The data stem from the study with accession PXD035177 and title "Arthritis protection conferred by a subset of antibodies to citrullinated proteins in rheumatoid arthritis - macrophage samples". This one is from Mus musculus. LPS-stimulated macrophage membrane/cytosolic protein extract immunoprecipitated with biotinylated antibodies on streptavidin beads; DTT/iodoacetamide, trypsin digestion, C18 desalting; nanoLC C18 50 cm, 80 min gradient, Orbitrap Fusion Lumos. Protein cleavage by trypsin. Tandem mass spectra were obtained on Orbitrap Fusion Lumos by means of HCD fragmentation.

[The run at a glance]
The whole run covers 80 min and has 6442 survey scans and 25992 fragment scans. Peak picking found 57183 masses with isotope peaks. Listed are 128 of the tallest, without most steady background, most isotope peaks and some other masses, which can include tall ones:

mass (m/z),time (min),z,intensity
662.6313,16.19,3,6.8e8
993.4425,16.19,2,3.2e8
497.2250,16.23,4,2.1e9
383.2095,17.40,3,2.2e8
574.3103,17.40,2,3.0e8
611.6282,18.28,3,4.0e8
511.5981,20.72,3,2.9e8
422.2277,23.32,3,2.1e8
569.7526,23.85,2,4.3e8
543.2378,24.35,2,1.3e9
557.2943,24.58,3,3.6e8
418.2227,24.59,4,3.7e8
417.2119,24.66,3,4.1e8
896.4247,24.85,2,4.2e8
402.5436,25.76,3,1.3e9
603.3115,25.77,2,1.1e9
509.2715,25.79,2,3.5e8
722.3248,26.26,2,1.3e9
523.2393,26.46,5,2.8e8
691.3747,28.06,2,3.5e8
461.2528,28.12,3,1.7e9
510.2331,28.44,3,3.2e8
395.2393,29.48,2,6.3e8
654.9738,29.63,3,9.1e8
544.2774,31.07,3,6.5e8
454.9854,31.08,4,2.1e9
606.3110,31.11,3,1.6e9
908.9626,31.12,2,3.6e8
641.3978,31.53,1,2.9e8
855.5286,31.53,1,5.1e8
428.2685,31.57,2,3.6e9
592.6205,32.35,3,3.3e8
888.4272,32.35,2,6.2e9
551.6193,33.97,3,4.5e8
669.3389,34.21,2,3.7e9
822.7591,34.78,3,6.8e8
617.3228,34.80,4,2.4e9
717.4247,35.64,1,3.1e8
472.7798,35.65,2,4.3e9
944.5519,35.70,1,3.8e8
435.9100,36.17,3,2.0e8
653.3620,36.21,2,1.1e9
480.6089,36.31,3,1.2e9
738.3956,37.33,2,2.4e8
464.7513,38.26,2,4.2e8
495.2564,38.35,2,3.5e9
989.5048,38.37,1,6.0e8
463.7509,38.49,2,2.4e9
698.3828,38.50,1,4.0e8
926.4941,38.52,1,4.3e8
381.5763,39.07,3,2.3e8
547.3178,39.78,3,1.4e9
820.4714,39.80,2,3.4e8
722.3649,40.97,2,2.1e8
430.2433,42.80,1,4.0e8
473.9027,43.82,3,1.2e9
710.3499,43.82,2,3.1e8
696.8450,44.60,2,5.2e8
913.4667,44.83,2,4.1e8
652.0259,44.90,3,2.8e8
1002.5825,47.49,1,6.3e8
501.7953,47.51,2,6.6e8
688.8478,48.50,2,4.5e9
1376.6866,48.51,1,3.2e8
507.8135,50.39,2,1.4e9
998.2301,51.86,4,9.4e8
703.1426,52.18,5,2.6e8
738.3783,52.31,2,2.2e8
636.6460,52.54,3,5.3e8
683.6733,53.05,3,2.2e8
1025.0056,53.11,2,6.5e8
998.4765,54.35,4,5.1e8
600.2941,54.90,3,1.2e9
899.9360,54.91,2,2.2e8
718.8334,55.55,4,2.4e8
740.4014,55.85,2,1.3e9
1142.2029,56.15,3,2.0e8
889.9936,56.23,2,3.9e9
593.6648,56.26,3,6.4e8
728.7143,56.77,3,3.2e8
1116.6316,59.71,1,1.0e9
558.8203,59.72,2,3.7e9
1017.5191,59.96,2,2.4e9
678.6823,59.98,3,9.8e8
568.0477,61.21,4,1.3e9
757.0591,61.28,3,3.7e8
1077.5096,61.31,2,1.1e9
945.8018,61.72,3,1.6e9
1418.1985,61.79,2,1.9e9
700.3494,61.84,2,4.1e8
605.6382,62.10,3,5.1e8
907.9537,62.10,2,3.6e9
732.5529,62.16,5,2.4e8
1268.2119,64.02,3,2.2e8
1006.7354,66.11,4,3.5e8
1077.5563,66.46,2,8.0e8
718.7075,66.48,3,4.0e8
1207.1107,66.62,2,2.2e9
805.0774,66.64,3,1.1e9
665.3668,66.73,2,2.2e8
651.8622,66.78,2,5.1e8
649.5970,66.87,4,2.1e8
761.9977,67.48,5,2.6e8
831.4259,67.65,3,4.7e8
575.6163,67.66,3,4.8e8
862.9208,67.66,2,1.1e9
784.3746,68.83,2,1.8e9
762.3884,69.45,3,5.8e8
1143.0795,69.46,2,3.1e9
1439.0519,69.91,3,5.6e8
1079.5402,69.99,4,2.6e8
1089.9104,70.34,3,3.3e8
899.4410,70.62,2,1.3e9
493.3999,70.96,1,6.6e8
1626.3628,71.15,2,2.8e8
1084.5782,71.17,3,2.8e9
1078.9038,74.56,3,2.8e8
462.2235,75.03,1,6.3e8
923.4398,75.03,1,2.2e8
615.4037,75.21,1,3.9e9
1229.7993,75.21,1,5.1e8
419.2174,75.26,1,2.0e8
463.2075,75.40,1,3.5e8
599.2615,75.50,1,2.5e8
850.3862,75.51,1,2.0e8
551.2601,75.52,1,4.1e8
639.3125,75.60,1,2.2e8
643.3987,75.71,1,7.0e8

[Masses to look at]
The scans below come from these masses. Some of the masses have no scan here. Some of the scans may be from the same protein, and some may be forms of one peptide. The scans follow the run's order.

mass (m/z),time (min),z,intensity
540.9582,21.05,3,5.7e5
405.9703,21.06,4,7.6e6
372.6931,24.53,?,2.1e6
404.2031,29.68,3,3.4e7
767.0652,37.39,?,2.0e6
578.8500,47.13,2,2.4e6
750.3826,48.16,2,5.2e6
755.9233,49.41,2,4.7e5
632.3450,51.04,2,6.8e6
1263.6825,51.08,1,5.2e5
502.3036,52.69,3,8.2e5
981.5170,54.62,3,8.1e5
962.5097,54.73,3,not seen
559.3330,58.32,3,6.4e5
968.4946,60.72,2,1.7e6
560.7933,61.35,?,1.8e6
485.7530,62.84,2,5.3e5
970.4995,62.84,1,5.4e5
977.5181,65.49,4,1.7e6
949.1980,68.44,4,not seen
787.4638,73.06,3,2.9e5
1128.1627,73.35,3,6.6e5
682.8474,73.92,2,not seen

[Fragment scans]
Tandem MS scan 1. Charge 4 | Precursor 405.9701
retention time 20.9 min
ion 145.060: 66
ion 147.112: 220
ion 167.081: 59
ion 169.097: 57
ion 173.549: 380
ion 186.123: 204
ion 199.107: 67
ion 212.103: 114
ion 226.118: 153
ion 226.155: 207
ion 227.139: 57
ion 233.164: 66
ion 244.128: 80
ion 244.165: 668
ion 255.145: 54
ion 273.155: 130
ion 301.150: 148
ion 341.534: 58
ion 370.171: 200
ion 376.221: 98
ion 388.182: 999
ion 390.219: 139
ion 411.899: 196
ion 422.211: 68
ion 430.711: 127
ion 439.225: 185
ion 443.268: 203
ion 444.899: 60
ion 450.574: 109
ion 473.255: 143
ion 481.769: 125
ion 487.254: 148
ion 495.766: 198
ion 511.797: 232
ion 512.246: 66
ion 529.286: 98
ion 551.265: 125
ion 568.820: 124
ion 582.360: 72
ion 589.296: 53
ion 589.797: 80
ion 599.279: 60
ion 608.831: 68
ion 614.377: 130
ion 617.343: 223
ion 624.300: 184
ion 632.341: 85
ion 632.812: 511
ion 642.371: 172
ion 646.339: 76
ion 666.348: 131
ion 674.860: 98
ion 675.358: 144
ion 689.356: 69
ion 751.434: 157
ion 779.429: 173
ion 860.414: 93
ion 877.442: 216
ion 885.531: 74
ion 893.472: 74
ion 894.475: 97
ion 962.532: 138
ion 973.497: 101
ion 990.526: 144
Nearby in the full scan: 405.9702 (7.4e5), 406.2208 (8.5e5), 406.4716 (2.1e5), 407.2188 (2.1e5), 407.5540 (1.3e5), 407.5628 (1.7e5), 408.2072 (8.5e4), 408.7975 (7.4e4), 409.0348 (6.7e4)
Marked peaks:
ion	m/z
b2+	145.06
y1+	147.11
int PA	169.10
int GK	186.12
int PN	212.10
int PAG	226.12
y2-H2O+	226.16
y2-NH3+	227.14
int KD	244.13
y2+	244.17
b3-H2O+	255.15
b3+	273.16
int GKD	301.15
y9+++	341.53
b4-H2O+	370.17
b4+	388.18
y11+++	411.90
b12+++	422.21
y8++	443.27
y9++	511.80
y10++	568.82
y6+	582.36
b6+	599.28
y11-NH3++	608.83
y11++	617.34
b12-NH3++	624.30
b12++	632.81
y12-NH3++	666.35
y12++	674.86
y12++ M+1	675.36
b13++	689.36
y8+	885.53
Plausible peptides: {"SGKDPNHFRPAGLPK": "99%"}
Protein: Serum amyloid A-3 protein (Saa3, P04918)

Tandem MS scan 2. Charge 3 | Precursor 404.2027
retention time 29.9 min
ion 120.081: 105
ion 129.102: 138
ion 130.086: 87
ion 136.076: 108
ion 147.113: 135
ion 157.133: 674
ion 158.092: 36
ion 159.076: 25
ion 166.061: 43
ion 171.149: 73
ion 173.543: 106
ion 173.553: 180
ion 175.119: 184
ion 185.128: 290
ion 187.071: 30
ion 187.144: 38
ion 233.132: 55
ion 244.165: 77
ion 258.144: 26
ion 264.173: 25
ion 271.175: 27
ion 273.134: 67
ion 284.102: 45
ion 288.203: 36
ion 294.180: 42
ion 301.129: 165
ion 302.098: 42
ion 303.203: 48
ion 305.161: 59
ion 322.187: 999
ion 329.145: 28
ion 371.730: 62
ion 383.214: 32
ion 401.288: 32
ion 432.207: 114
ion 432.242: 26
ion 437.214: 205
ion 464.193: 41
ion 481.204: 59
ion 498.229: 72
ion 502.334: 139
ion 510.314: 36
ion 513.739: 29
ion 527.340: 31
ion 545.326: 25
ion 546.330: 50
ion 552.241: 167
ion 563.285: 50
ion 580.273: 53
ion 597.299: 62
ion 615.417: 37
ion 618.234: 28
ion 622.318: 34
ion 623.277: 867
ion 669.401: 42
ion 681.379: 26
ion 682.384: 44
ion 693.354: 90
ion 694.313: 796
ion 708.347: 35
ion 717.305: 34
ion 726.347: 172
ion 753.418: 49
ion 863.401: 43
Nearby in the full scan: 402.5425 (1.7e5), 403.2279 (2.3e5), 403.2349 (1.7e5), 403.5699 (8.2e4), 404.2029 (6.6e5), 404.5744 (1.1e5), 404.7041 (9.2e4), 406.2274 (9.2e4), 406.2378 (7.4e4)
Marked peaks:
ion	m/z
y1-H2O+	129.10
y1-NH3+	130.09
immonium Y	136.08
y1+	147.11
a2+	157.13
b2+	185.13
y3+	303.20
y7++	432.21
y4+	432.24
int YHY	464.19
y8++	513.74
y5+	563.29
y6+	726.35
y7+	863.40
Plausible peptides: {"AIYHYMEGVK": "99%"}
Protein: Ifit2 protein (Ifit2, Q6GTM0)

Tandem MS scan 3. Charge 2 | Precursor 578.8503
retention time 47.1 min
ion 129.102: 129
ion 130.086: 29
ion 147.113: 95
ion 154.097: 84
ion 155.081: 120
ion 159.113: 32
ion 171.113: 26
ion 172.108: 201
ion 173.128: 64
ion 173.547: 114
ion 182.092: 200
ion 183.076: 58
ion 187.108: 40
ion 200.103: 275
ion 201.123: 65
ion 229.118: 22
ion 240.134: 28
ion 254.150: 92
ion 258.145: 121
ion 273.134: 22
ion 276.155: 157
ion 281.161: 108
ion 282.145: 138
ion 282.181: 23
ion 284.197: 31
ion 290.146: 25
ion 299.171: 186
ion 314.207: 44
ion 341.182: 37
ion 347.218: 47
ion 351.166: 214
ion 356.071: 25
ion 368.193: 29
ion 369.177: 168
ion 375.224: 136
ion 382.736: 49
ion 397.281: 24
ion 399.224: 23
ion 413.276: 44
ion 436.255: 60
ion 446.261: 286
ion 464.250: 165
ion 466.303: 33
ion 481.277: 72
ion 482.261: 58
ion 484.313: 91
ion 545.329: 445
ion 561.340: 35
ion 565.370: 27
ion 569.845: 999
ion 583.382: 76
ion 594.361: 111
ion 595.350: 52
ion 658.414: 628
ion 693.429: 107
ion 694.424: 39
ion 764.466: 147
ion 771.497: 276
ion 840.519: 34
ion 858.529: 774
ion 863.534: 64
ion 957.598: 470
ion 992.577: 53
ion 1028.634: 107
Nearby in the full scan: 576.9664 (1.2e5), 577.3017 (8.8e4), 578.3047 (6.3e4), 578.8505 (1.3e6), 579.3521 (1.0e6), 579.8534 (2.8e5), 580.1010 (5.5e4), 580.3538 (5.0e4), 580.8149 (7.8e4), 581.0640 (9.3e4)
Marked peaks:
ion	m/z
y1-H2O+	129.10
y1-NH3+	130.09
y1+	147.11
int VS-CO	159.11
int AV	171.11
a2+	172.11
int SL-CO	173.13
b2-H2O+	182.09
b2-NH3+	183.08
int VS	187.11
b2+	200.10
int SL	201.12
int VE	229.12
y2-H2O+	258.15
y2+	276.16
b3-H2O+	281.16
b3-NH3+	282.15
int IVA	284.20
b3+	299.17
int SLI	314.21
b4-H2O+	368.19
b4-NH3+	369.18
y3+	375.22
int LIVA	397.28
int VAVE	399.22
int VSLI	413.28
y4+	446.26
b5-H2O+	481.28
b5-NH3+	482.26
y5+	545.33
precursor-H2O++	569.85
b6-H2O+	594.36
b6-NH3+	595.35
y6+	658.41
b7-H2O+	693.43
b8-H2O+	764.47
y7+	771.50
y8-H2O+	840.52
y8+	858.53
b9-H2O+	863.53
y9+	957.60
b10-H2O+	992.58
y10+	1028.63
Plausible peptides: {"QAVSLIVAVEK": "99%"}
Protein: Interleukin-1 beta (Il1b, P10749)

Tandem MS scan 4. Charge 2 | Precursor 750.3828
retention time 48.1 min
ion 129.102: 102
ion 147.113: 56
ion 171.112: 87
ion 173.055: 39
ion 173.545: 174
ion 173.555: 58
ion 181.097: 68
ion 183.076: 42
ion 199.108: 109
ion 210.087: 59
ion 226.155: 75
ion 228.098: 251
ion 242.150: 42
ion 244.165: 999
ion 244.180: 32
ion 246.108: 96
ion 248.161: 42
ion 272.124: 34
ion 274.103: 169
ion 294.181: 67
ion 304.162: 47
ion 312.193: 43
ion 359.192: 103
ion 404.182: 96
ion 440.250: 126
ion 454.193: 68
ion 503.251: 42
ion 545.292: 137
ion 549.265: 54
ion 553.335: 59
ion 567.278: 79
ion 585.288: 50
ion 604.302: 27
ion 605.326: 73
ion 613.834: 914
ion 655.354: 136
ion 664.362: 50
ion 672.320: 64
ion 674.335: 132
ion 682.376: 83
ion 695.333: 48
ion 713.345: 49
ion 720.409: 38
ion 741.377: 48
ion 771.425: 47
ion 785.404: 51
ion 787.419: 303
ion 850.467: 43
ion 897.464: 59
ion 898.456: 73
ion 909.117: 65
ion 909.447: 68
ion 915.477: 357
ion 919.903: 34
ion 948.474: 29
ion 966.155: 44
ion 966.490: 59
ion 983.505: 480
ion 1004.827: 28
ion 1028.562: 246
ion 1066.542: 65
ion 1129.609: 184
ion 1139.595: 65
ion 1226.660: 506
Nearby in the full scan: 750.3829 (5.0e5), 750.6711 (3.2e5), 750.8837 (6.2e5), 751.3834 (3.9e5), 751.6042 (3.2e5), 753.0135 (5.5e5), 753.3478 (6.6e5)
Marked peaks:
ion	m/z
y1-H2O+	129.10
y1+	147.11
int TP-CO	171.11
b2+	173.06
int TP-H2O	181.10
int TP	199.11
y2-H2O+	226.16
int LQ	242.15
y2+	244.17
a3+	246.11
b3+	274.10
int PTL-H2O	294.18
int PTL	312.19
y3+	359.19
y4-H2O+	440.25
b5-H2O+	454.19
y5+	545.29
int PTLQL	553.34
b6-H2O+	567.28
b6+	585.29
y11-NH3++	605.33
y11++	613.83
y12-H2O++	655.35
y12++	664.36
y6+	674.34
int PTLQLE	682.38
b7-H2O+	695.33
b7+	713.35
precursor-H2O++	741.38
y7+	787.42
y8-H2O+	897.46
y8-NH3+	898.46
y8+	915.48
y9+	1028.56
y10+	1129.61
y11+	1226.66
Plausible peptides: {"DGTPTLQLESVDPK": "99%"}
Protein: Interleukin-1 beta (Il1b, P10749)

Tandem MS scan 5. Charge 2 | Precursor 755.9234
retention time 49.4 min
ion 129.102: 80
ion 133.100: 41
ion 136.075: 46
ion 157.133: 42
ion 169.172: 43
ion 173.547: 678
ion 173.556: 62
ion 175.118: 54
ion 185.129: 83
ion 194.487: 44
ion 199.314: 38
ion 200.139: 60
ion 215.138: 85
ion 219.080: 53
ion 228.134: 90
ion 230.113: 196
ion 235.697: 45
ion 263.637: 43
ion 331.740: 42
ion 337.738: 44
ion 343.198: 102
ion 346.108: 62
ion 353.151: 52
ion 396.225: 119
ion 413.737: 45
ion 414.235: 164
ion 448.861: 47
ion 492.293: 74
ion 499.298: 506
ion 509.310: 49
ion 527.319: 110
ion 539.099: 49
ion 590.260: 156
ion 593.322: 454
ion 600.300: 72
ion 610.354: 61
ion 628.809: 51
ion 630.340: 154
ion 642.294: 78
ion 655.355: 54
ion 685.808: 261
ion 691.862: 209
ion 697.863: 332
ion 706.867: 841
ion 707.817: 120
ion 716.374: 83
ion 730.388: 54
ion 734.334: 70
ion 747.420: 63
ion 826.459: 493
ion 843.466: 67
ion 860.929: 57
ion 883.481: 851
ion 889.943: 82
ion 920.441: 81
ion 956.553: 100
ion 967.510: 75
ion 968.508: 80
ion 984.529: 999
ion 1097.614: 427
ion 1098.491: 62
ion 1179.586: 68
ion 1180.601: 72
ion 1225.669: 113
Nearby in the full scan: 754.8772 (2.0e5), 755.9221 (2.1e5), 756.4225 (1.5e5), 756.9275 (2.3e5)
Marked peaks:
ion	m/z
a2+	157.13
b2+	185.13
int LT	215.14
int TQ	230.11
int TQL	343.20
b4-H2O+	396.23
y7++	413.74
b4+	414.24
y4+	499.30
b5-H2O+	509.31
b5+	527.32
b6-H2O+	610.35
y5+	630.34
y12-NH3++	655.36
y7+	826.46
y8+	883.48
y9-NH3+	967.51
y9-NH3+ M+1	968.51
y9+	984.53
y10+	1097.61
y11+	1225.67
Plausible peptides: {"LATQLTGPVMPIRN": "99%"}
Protein: Large ribosomal subunit protein eL13 (Rpl13, P47963)

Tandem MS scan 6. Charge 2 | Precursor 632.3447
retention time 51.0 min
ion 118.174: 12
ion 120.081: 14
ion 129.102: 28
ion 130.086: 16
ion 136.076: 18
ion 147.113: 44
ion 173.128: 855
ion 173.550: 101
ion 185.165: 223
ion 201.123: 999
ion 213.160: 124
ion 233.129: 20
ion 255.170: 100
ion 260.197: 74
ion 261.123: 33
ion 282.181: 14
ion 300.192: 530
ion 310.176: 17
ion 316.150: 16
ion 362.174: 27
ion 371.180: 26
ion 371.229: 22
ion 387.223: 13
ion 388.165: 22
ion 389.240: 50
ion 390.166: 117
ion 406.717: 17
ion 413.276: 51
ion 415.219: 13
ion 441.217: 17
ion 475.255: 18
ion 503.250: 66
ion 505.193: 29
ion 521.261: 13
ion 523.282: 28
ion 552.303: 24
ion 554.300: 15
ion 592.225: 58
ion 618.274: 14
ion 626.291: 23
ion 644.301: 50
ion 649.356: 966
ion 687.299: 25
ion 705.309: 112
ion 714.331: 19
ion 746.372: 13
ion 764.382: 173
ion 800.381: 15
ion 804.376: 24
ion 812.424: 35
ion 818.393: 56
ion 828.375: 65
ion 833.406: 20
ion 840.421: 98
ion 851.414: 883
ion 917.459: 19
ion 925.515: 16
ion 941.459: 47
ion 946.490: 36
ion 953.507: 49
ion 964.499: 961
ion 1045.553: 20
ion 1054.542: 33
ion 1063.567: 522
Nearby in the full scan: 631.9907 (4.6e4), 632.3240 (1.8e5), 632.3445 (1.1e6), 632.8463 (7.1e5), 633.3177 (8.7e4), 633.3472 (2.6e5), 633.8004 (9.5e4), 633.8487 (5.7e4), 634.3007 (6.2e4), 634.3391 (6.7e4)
Marked peaks:
ion	m/z
y1-H2O+	129.10
y1-NH3+	130.09
immonium Y	136.08
y1+	147.11
a2+	173.13
int LV-CO	185.17
b2+	201.12
int LV	213.16
int PY-CO	233.13
y2+	260.20
int PY	261.12
b3-H2O+	282.18
b3+	300.19
int LSD	316.15
y3-H2O+	371.23
y3+	389.24
int PYE	390.17
b4+	413.28
int VLSD	415.22
int PYEL	503.25
int DPYE	505.19
y9-H2O++	523.28
y4+	552.30
y5+	649.36
y6-H2O+	746.37
y6+	764.38
y7-H2O+	833.41
y7+	851.41
y8-H2O+	946.49
y8+	964.50
y9-H2O+	1045.55
y9+	1063.57
Plausible peptides: {"SLVLSDPYELK": "99%"}
Protein: Interleukin-1 beta (Il1b, P10749)

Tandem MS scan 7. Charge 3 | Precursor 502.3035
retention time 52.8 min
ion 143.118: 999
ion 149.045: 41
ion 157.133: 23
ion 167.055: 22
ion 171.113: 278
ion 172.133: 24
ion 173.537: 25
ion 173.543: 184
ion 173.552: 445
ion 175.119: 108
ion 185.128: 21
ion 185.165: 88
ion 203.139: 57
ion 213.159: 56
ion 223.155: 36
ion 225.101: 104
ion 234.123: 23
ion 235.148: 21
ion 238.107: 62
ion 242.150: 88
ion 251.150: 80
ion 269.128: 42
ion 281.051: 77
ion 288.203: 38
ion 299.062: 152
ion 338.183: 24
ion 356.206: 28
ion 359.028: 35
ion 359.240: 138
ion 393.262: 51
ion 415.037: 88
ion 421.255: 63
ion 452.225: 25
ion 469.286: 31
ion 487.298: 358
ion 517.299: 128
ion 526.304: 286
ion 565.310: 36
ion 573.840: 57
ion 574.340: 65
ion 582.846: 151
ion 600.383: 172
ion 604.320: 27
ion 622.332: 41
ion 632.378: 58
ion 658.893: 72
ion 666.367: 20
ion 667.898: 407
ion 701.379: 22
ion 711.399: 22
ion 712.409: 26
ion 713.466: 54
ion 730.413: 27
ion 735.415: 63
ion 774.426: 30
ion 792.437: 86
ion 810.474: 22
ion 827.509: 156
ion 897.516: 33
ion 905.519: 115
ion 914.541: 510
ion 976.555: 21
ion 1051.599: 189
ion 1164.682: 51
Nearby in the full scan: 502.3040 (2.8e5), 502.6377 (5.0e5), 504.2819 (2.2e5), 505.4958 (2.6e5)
Marked peaks:
ion	m/z
a2+	143.12
int IA-CO	157.13
b2+	171.11
y1+	175.12
int IA	185.13
int VL-CO	185.17
int VL	213.16
int LH-CO	223.16
b3+	242.15
int LH	251.15
y2+	288.20
int LHS	338.18
y3+	359.24
int AVLH	421.26
int LHSN	452.23
y4-H2O+	469.29
y4+	487.30
y9-H2O++	517.30
y9++	526.30
b11++	573.84
b11++ M+1	574.34
y10++	582.85
y5+	600.38
y11++	632.38
y12-H2O++	658.89
y12++	667.90
y6+	713.47
b8-H2O+	774.43
b8+	792.44
y7+	827.51
y8-NH3+	897.52
b9+	905.52
y8+	914.54
y9+	1051.60
y10+	1164.68
Plausible peptides: {"GIAVLHSNLLQALR": "99%"}
Protein: Interferon-induced protein 44 (Ifi44, Q8BV66)

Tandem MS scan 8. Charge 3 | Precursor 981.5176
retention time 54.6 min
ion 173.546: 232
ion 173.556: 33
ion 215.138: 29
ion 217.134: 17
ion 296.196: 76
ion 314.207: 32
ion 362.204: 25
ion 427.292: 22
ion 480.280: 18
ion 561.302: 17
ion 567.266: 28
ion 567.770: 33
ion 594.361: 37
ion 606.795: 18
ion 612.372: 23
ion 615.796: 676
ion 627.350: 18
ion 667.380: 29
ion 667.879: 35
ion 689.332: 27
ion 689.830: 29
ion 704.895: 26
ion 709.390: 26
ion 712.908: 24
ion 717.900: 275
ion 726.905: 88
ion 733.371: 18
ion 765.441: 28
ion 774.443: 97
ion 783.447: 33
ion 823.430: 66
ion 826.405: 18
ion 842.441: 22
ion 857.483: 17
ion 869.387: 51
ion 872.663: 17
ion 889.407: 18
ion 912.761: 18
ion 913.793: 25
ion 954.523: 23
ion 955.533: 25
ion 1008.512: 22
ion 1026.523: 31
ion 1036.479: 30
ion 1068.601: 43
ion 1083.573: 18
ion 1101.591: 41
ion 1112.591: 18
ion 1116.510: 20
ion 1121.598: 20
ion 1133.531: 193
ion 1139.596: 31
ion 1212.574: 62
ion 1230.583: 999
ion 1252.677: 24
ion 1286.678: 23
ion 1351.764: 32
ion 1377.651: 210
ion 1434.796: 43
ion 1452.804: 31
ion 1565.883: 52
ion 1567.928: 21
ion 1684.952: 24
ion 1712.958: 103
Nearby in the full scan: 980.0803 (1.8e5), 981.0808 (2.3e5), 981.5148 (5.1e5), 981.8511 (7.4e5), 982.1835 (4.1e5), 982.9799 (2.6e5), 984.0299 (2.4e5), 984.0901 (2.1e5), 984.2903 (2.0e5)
Marked peaks:
ion	m/z
b2+	215.14
b3-H2O+	296.20
b3+	314.21
y3+	362.20
b4+	427.29
y10++	567.27
y10++ M+1	567.77
b6-H2O+	594.36
y11-H2O++	606.80
b6+	612.37
y11++	615.80
b13-H2O++	667.38
b13-H2O++ M+1	667.88
y12++	689.33
y12++ M+1	689.83
b14-H2O++	717.90
b14++	726.91
y6+	733.37
b15-H2O++	774.44
b15++	783.45
y9+	1036.48
b10+	1068.60
y10-NH3+	1116.51
y10+	1133.53
y11-H2O+	1212.57
y11+	1230.58
b12+	1252.68
b13+	1351.76
y12+	1377.65
b14-H2O+	1434.80
b14+	1452.80
b15+	1565.88
a16+	1684.95
b16+	1712.96
Plausible peptides: {"LTVLGQPK(cam)SSPSVTLFPPSSEELETNK": "70%"}
Protein: Anti-human Langerin 2G3 lambda chain (G0YP42), if the peptide is right

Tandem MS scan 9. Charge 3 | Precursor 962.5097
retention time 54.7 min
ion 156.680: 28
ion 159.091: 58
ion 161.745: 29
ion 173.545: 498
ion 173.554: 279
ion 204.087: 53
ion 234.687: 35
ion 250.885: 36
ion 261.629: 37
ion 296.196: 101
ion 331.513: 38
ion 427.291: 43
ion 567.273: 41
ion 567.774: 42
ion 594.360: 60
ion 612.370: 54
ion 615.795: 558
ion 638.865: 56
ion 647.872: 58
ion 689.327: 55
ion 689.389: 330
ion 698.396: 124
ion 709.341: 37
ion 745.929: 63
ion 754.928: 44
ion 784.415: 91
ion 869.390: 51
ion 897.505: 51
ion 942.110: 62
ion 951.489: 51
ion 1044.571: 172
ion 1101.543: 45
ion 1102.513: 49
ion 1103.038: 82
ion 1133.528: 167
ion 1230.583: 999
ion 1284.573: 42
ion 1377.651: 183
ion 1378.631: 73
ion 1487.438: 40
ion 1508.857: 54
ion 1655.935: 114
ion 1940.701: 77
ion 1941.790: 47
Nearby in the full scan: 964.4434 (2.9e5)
Marked peaks:
ion	m/z
b3-H2O+	296.20
b4+	427.29
y10++	567.27
y10++ M+1	567.77
b6-H2O+	594.36
b6+	612.37
y11++	615.80
b13-H2O++	638.87
b13++	647.87
y12++	689.33
b14-H2O++	689.39
b14++	698.40
b15-H2O++	745.93
y10+	1133.53
y11+	1230.58
y12+	1377.65
b15+	1508.86
b16+	1655.94
Plausible peptides: {"LTVLGQPKSSPSVTLFPPSSEELETNK": "90%"}
Protein: Anti-human Langerin 2G3 lambda chain (G0YP42)

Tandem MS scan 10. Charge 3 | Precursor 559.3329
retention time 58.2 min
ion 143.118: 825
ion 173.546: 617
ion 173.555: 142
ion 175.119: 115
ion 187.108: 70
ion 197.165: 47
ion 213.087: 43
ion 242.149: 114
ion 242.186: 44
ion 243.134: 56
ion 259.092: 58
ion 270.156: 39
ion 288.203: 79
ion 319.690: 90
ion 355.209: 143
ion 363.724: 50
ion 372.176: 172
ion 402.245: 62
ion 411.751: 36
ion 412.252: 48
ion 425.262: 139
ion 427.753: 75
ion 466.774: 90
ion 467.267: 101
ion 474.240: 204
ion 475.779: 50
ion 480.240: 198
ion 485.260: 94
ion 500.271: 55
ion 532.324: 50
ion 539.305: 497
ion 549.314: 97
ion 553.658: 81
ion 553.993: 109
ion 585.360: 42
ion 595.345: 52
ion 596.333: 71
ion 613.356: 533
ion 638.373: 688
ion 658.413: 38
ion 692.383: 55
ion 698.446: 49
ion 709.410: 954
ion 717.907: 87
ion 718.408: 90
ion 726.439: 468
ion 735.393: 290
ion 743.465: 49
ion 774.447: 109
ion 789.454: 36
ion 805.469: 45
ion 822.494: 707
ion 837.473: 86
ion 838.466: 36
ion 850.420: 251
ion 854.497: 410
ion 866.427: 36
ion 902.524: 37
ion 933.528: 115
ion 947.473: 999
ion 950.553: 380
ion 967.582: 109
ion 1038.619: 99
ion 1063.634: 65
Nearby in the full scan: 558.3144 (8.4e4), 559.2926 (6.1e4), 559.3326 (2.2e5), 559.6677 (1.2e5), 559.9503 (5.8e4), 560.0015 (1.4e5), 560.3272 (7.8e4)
Marked peaks:
ion	m/z
y1+	175.12
int IQ	242.15
b2+	242.19
int LE	243.13
int EE	259.09
y4++	270.16
y2+	288.20
y5++	319.69
y6++	355.21
b6++	363.72
int LEE	372.18
y7++	411.75
int QLAV	412.25
y3+	425.26
b7++	427.75
y8-NH3++	467.27
y8++	475.78
int LEEL	485.26
b4+	500.27
y9++	532.32
y4+	539.31
precursor-NH3+++	553.66
precursor-NH3+++ M+1	553.99
a5+	585.36
b5-H2O+	595.35
b5-NH3+	596.33
b5+	613.36
y5+	638.37
y6-NH3+	692.38
a6+	698.45
y6+	709.41
y12++	717.91
y12++ M+1	718.41
b6+	726.44
y13++	774.45
y7-NH3+	805.47
y7+	822.49
b7-NH3+	837.47
b7+	854.50
y8-NH3+	933.53
y8+	950.55
b8+	967.58
b9+	1038.62
y9+	1063.63
Plausible peptides: {"KLEELIQLAVNHLR": "99%"}
Protein: Ifit2 protein (Ifit2, Q6GTM0)

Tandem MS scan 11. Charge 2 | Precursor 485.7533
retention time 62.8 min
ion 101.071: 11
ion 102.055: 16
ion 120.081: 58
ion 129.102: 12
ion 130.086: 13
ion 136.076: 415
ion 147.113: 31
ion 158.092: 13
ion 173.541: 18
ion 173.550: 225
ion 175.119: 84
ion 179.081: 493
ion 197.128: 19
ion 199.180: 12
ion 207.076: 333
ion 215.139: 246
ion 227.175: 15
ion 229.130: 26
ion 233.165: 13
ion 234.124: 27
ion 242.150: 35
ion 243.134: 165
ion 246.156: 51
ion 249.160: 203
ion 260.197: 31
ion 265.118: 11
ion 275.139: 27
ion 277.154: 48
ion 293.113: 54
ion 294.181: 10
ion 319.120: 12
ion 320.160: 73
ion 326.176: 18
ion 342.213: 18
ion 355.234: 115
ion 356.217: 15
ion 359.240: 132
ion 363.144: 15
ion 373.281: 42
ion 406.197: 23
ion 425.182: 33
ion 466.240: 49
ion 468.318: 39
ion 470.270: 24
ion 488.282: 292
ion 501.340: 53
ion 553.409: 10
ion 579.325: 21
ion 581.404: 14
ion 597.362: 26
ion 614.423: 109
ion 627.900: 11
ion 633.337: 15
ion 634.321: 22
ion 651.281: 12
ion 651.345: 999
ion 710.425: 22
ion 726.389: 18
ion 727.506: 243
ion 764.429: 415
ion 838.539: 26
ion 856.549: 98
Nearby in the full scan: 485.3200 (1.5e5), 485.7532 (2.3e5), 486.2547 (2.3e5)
Marked peaks:
ion	m/z
immonium Q	101.07
immonium Y	136.08
y1-NH3+	158.09
y1+	175.12
a2+	199.18
b2+	227.18
b3+	355.23
Plausible peptides: {"LLQDYYR": "90%"}
Protein: Sperm flagellar protein 2 (Spef2, Q8C9J3)
Probably co-isolated: LEILQLLK/2 at m/z 485.32, with y1+ 147.11, b2+ 243.13, y2+ 260.20, b3+ 356.22, y3+ 373.28, y4+ 501.34, b5+ 597.36, y5+ 614.42, y6+ 727.51, y7+ 856.55

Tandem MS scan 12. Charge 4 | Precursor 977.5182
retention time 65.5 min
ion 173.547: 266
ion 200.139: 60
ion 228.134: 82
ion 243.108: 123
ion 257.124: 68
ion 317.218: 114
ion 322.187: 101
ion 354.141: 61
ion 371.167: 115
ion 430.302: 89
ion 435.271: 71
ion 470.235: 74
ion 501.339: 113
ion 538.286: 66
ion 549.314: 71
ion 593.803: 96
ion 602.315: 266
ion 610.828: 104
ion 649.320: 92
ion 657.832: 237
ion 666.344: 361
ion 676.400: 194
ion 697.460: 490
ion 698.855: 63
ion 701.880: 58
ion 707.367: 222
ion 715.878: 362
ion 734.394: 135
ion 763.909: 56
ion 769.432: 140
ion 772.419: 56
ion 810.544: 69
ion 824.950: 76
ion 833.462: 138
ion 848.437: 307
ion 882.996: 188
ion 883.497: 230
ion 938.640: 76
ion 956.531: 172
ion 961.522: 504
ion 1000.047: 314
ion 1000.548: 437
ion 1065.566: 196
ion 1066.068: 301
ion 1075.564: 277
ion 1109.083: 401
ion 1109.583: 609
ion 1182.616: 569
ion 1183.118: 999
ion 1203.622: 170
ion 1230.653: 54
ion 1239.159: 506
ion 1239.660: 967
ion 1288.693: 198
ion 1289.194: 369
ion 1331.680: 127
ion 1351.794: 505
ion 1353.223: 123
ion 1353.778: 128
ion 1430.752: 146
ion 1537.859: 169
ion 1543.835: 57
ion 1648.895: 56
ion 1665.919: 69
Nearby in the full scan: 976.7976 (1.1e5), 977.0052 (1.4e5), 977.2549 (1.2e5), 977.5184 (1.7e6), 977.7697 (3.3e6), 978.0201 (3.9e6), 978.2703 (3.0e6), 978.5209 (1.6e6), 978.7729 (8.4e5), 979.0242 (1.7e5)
Marked peaks:
ion	m/z
int LN-CO	200.14
int LN	228.13
int QN	243.11
int QQ	257.12
y3+	317.22
b3+	322.19
int NQQ	371.17
y4+	430.30
b4+	435.27
int QNIN	470.24
y5+	501.34
b10++	538.29
b5+	549.31
b11-NH3++	593.80
b11++	602.32
b12-NH3++	657.83
b12++	666.34
y13++	676.40
y7+	697.46
b13-NH3++	707.37
b13++	715.88
b7+	734.39
b14-NH3++	763.91
y15++	769.43
b14++	772.42
y8+	810.54
y16-NH3++	824.95
y16++	833.46
b8+	848.44
y17++	883.00
y17++ M+1	883.50
y9+	938.64
y18++	956.53
b9+	961.52
y19++	1000.05
y19++ M+1	1000.55
y20++	1065.57
y20++ M+1	1066.07
b10+	1075.56
y21++	1109.08
y21++ M+1	1109.58
y22++	1182.62
y22++ M+1	1183.12
b11+	1203.62
y23-NH3++	1230.65
y23++	1239.16
y23++ M+1	1239.66
y24++	1288.69
y24++ M+1	1289.19
b12+	1331.68
y13+	1351.79
b13+	1430.75
y15+	1537.86
b14+	1543.84
y16-NH3+	1648.90
y16+	1665.92
Plausible peptides: {"ALHLNGQNINQQVIFSMSFVQGEPSNDKIPVALGLK": "99%"}
Protein: Interleukin-1 beta (Il1b, P10749)

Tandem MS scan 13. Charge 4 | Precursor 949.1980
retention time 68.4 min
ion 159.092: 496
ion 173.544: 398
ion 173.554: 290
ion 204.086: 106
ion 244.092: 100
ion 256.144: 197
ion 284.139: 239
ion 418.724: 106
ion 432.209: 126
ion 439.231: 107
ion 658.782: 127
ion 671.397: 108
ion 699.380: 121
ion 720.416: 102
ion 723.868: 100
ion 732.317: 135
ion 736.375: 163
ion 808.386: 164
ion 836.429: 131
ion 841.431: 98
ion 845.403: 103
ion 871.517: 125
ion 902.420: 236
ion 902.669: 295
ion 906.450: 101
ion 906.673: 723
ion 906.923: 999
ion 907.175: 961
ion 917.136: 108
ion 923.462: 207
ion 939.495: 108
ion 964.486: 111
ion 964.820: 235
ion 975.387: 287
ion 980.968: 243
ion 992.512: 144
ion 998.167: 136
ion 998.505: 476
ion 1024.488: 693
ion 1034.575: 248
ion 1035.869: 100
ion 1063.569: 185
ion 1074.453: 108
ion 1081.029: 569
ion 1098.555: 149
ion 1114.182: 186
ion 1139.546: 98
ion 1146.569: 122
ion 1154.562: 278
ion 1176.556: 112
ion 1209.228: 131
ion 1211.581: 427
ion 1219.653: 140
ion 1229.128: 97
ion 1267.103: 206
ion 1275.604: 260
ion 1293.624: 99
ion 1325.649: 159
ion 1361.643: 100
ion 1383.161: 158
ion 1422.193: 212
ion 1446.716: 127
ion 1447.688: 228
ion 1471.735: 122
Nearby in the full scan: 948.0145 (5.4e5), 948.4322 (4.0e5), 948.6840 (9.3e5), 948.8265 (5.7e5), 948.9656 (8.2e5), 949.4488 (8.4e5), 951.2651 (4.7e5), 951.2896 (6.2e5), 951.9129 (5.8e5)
Marked peaks:
ion	m/z
immonium W	159.09
y6++	418.72
y3+	439.23
y5+	699.38
y13++	736.38
y6+	836.43
y31++++	906.67
y31++++ M+1	906.92
y31++++ M+2	907.18
y16++	923.46
y17++	980.97
y18++	1024.49
y9+	1063.57
y19++	1081.03
y29+++	1114.18
y20++	1154.56
y21++	1211.58
y11+	1219.65
y22-NH3++	1267.10
y22++	1275.60
y13+	1471.74
Plausible peptides: {"GLPWSC(cam)SIEDVQNFLSDC(cam)TIHDGVAGVHFIYTR": "90%"}
Protein: Heterogeneous nuclear ribonucleoprotein F (Hnrnpf, Q9Z2X1)

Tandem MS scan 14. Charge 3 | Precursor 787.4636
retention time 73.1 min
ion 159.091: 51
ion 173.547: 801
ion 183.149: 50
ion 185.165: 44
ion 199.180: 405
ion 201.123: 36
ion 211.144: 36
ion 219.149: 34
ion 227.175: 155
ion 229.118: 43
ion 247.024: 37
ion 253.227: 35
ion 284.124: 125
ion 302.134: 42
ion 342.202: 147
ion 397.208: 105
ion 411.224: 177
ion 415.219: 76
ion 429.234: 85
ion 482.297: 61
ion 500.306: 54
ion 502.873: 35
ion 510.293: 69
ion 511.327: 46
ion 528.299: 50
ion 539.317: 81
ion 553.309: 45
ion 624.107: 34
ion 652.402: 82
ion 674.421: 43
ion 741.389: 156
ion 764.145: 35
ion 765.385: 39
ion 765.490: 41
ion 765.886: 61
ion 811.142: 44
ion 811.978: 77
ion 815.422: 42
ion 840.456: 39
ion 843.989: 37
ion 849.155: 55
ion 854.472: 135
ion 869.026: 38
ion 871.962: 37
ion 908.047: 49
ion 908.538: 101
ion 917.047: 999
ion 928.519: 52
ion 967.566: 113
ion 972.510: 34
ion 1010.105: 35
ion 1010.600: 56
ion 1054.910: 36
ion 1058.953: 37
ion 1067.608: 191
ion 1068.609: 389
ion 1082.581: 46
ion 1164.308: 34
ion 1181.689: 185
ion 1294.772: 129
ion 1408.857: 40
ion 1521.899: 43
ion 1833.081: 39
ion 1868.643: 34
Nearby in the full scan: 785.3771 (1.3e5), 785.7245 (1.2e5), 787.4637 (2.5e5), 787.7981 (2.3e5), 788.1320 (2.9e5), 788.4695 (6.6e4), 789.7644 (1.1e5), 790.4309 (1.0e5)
Marked peaks:
ion	m/z
int PL-CO	183.15
a2+	199.18
int LS	201.12
int PL	211.14
b2+	227.18
int ID	229.12
int DSV-H2O	284.12
int DSV	302.13
b3+	342.20
b4-H2O+	411.22
int IDSV	415.22
b4+	429.23
a5+	500.31
b5-H2O+	510.29
b5+	528.30
int PLTNL	539.32
y4+	553.31
int PLTNLL	652.40
y6+	741.39
y14++	811.98
y7+	854.47
y16-H2O++	908.05
y16-NH3++	908.54
y16++	917.05
y18++	1010.11
y18++ M+1	1010.60
y19++	1067.61
y9+	1068.61
y10+	1181.69
y11+	1294.77
y13+	1521.90
y16+	1833.08
Plausible peptides: {"LIDSVPLTNLLLTLLSTSYRK": "99%"}
Protein: E3 ubiquitin-protein ligase UBR4 (Ubr4, A2AN08)

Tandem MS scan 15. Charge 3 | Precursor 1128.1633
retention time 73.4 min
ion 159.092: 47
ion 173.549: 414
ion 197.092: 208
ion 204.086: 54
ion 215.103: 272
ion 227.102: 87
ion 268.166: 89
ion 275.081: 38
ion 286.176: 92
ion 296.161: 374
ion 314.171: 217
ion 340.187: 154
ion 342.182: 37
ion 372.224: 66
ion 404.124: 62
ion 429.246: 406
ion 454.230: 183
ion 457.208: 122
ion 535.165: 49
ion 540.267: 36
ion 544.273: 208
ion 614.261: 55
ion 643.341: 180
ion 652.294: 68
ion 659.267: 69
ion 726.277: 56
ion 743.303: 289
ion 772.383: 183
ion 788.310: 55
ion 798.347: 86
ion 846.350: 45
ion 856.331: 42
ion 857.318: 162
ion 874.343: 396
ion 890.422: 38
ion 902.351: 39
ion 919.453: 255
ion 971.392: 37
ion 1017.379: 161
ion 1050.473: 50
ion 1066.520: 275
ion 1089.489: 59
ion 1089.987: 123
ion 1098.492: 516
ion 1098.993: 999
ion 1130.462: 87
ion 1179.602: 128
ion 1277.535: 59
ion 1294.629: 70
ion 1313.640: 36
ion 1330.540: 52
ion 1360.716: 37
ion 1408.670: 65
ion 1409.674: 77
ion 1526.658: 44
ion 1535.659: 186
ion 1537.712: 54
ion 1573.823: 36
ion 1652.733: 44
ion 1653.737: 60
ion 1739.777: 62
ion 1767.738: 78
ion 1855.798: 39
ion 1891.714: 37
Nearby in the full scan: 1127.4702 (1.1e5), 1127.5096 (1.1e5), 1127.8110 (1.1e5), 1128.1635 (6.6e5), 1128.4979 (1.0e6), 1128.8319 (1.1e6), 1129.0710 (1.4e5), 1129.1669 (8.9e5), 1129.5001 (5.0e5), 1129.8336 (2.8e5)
Marked peaks:
ion	m/z
b2-H2O+	197.09
b2+	215.10
int PE	227.10
int NC(cam)	275.08
a3+	286.18
b3-H2O+	296.16
b3+	314.17
int PEL	340.19
int PPF	342.18
y3+	372.22
int NC(cam)E	404.12
y4+	429.25
int PELN	454.23
int PPFD	457.21
int NC(cam)EM	535.17
b5+	540.27
y5+	544.27
int PELNC(cam)	614.26
y6+	643.34
int PPFDSD	659.27
int PELNC(cam)E	743.30
y7+	772.38
y8+	919.45
y9+	1066.52
y19-H2O++	1089.49
y19-NH3++	1089.99
y19++	1098.49
y19++ M+1	1098.99
y10+	1179.60
y11+	1294.63
y12+	1408.67
y12+ M+1	1409.67
y26-NH3++	1526.66
y13+	1537.71
y14+	1652.73
y14+ M+1	1653.74
y15+	1739.78
Plausible peptides: {"(ac)-ATVPELNC(cam)EMPPFDSDENDLFFEVDGPQK": "99%"}
Protein: Interleukin-1 beta (Il1b, P10749)

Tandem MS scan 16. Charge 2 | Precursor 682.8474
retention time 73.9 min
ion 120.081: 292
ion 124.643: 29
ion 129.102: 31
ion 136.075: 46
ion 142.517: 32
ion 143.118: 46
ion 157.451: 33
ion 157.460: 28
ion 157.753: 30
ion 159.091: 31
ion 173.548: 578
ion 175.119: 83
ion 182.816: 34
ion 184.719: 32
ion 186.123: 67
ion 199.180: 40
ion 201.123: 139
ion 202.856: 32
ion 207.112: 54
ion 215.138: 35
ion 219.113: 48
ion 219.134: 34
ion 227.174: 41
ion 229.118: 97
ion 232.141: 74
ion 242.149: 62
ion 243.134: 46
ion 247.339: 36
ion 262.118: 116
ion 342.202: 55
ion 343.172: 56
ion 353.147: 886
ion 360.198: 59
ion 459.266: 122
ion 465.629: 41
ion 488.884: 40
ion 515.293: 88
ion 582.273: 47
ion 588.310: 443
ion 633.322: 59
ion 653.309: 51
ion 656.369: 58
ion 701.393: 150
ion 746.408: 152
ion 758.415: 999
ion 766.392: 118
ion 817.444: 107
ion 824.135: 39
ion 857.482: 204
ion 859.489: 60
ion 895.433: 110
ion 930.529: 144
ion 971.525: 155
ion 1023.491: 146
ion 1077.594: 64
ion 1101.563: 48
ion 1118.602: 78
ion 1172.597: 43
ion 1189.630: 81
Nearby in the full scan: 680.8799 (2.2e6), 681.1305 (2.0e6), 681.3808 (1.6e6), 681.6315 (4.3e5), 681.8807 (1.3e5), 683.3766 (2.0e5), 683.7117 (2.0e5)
Marked peaks:
ion	m/z
immonium F	120.08
y1+	175.12
a2+	201.12
b2+	229.12
b3+	342.20
y4+	582.27
y5+	653.31
y6+	766.39
y7+	895.43
y8+	1023.49
Plausible peptides: {"DLLQELAEFMR": "98%"}
Protein: Rho GTPase activating protein 4 (Arhgap4, B1AUY3)
Probably co-isolated: FSGLDLLLAFNVGIEVQGR/3 at m/z 683.38, with y2+ 232.14, y3+ 360.20, y4+ 459.27, y5+ 588.31, b6+ 633.32, y6+ 701.39, b7+ 746.41, y7+ 758.42, y8+ 857.48, b8+ 859.49, b9+ 930.53, y9+ 971.53, b10+ 1077.59, y10+ 1118.60, y11+ 1189.63

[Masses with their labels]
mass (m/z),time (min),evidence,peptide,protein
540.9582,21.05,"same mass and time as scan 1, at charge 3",SGKDPNHFRPAGLPK,Saa3
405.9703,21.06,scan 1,SGKDPNHFRPAGLPK,Saa3
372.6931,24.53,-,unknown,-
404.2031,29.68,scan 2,AIYHYMEGVK,Ifit2
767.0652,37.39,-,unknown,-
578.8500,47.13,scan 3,QAVSLIVAVEK,Il1b
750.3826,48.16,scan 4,DGTPTLQLESVDPK,Il1b
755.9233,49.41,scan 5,LATQLTGPVMPIRN,Rpl13
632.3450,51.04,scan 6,SLVLSDPYELK,Il1b
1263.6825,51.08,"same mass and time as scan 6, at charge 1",SLVLSDPYELK,Il1b
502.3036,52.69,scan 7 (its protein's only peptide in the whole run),GIAVLHSNLLQALR,Ifi44 (rests on one peptide)
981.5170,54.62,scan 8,LTVLGQPK(cam)SSPSVTLFPPSSEELETNK (uncertain),"Anti-human Langerin 2G3 lambda chain (G0YP42), if the peptide is right"
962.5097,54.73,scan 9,LTVLGQPKSSPSVTLFPPSSEELETNK,Anti-human Langerin 2G3 lambda chain (G0YP42)
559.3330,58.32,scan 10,KLEELIQLAVNHLR,Ifit2
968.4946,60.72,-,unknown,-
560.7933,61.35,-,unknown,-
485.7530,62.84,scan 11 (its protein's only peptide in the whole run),LLQDYYR,Spef2 (rests on one peptide)
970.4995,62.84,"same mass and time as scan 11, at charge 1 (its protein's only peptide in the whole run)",LLQDYYR,Spef2 (rests on one peptide)
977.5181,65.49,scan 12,ALHLNGQNINQQVIFSMSFVQGEPSNDKIPVALGLK,Il1b
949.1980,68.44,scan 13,GLPWSC(cam)SIEDVQNFLSDC(cam)TIHDGVAGVHFIYTR,Hnrnpf
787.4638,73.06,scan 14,LIDSVPLTNLLLTLLSTSYRK,Ubr4
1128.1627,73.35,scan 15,(ac)-ATVPELNC(cam)EMPPFDSDENDLFFEVDGPQK,Il1b
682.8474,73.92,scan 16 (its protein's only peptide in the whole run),DLLQELAEFMR,Arhgap4 (rests on one peptide)

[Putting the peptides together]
- Scans 2 and 10: 2 peptides of Ifit2 protein (Ifit2, Q6GTM0). These scans cover residues 307-320 and 387-396 of its 470 residues.
- Scans 3, 4, 6, 12 and 15: 5 peptides of Interleukin-1 beta (Il1b, P10749). These scans cover residues 2-30, 62-72, 134-180 and 192-205 of its 269 residues.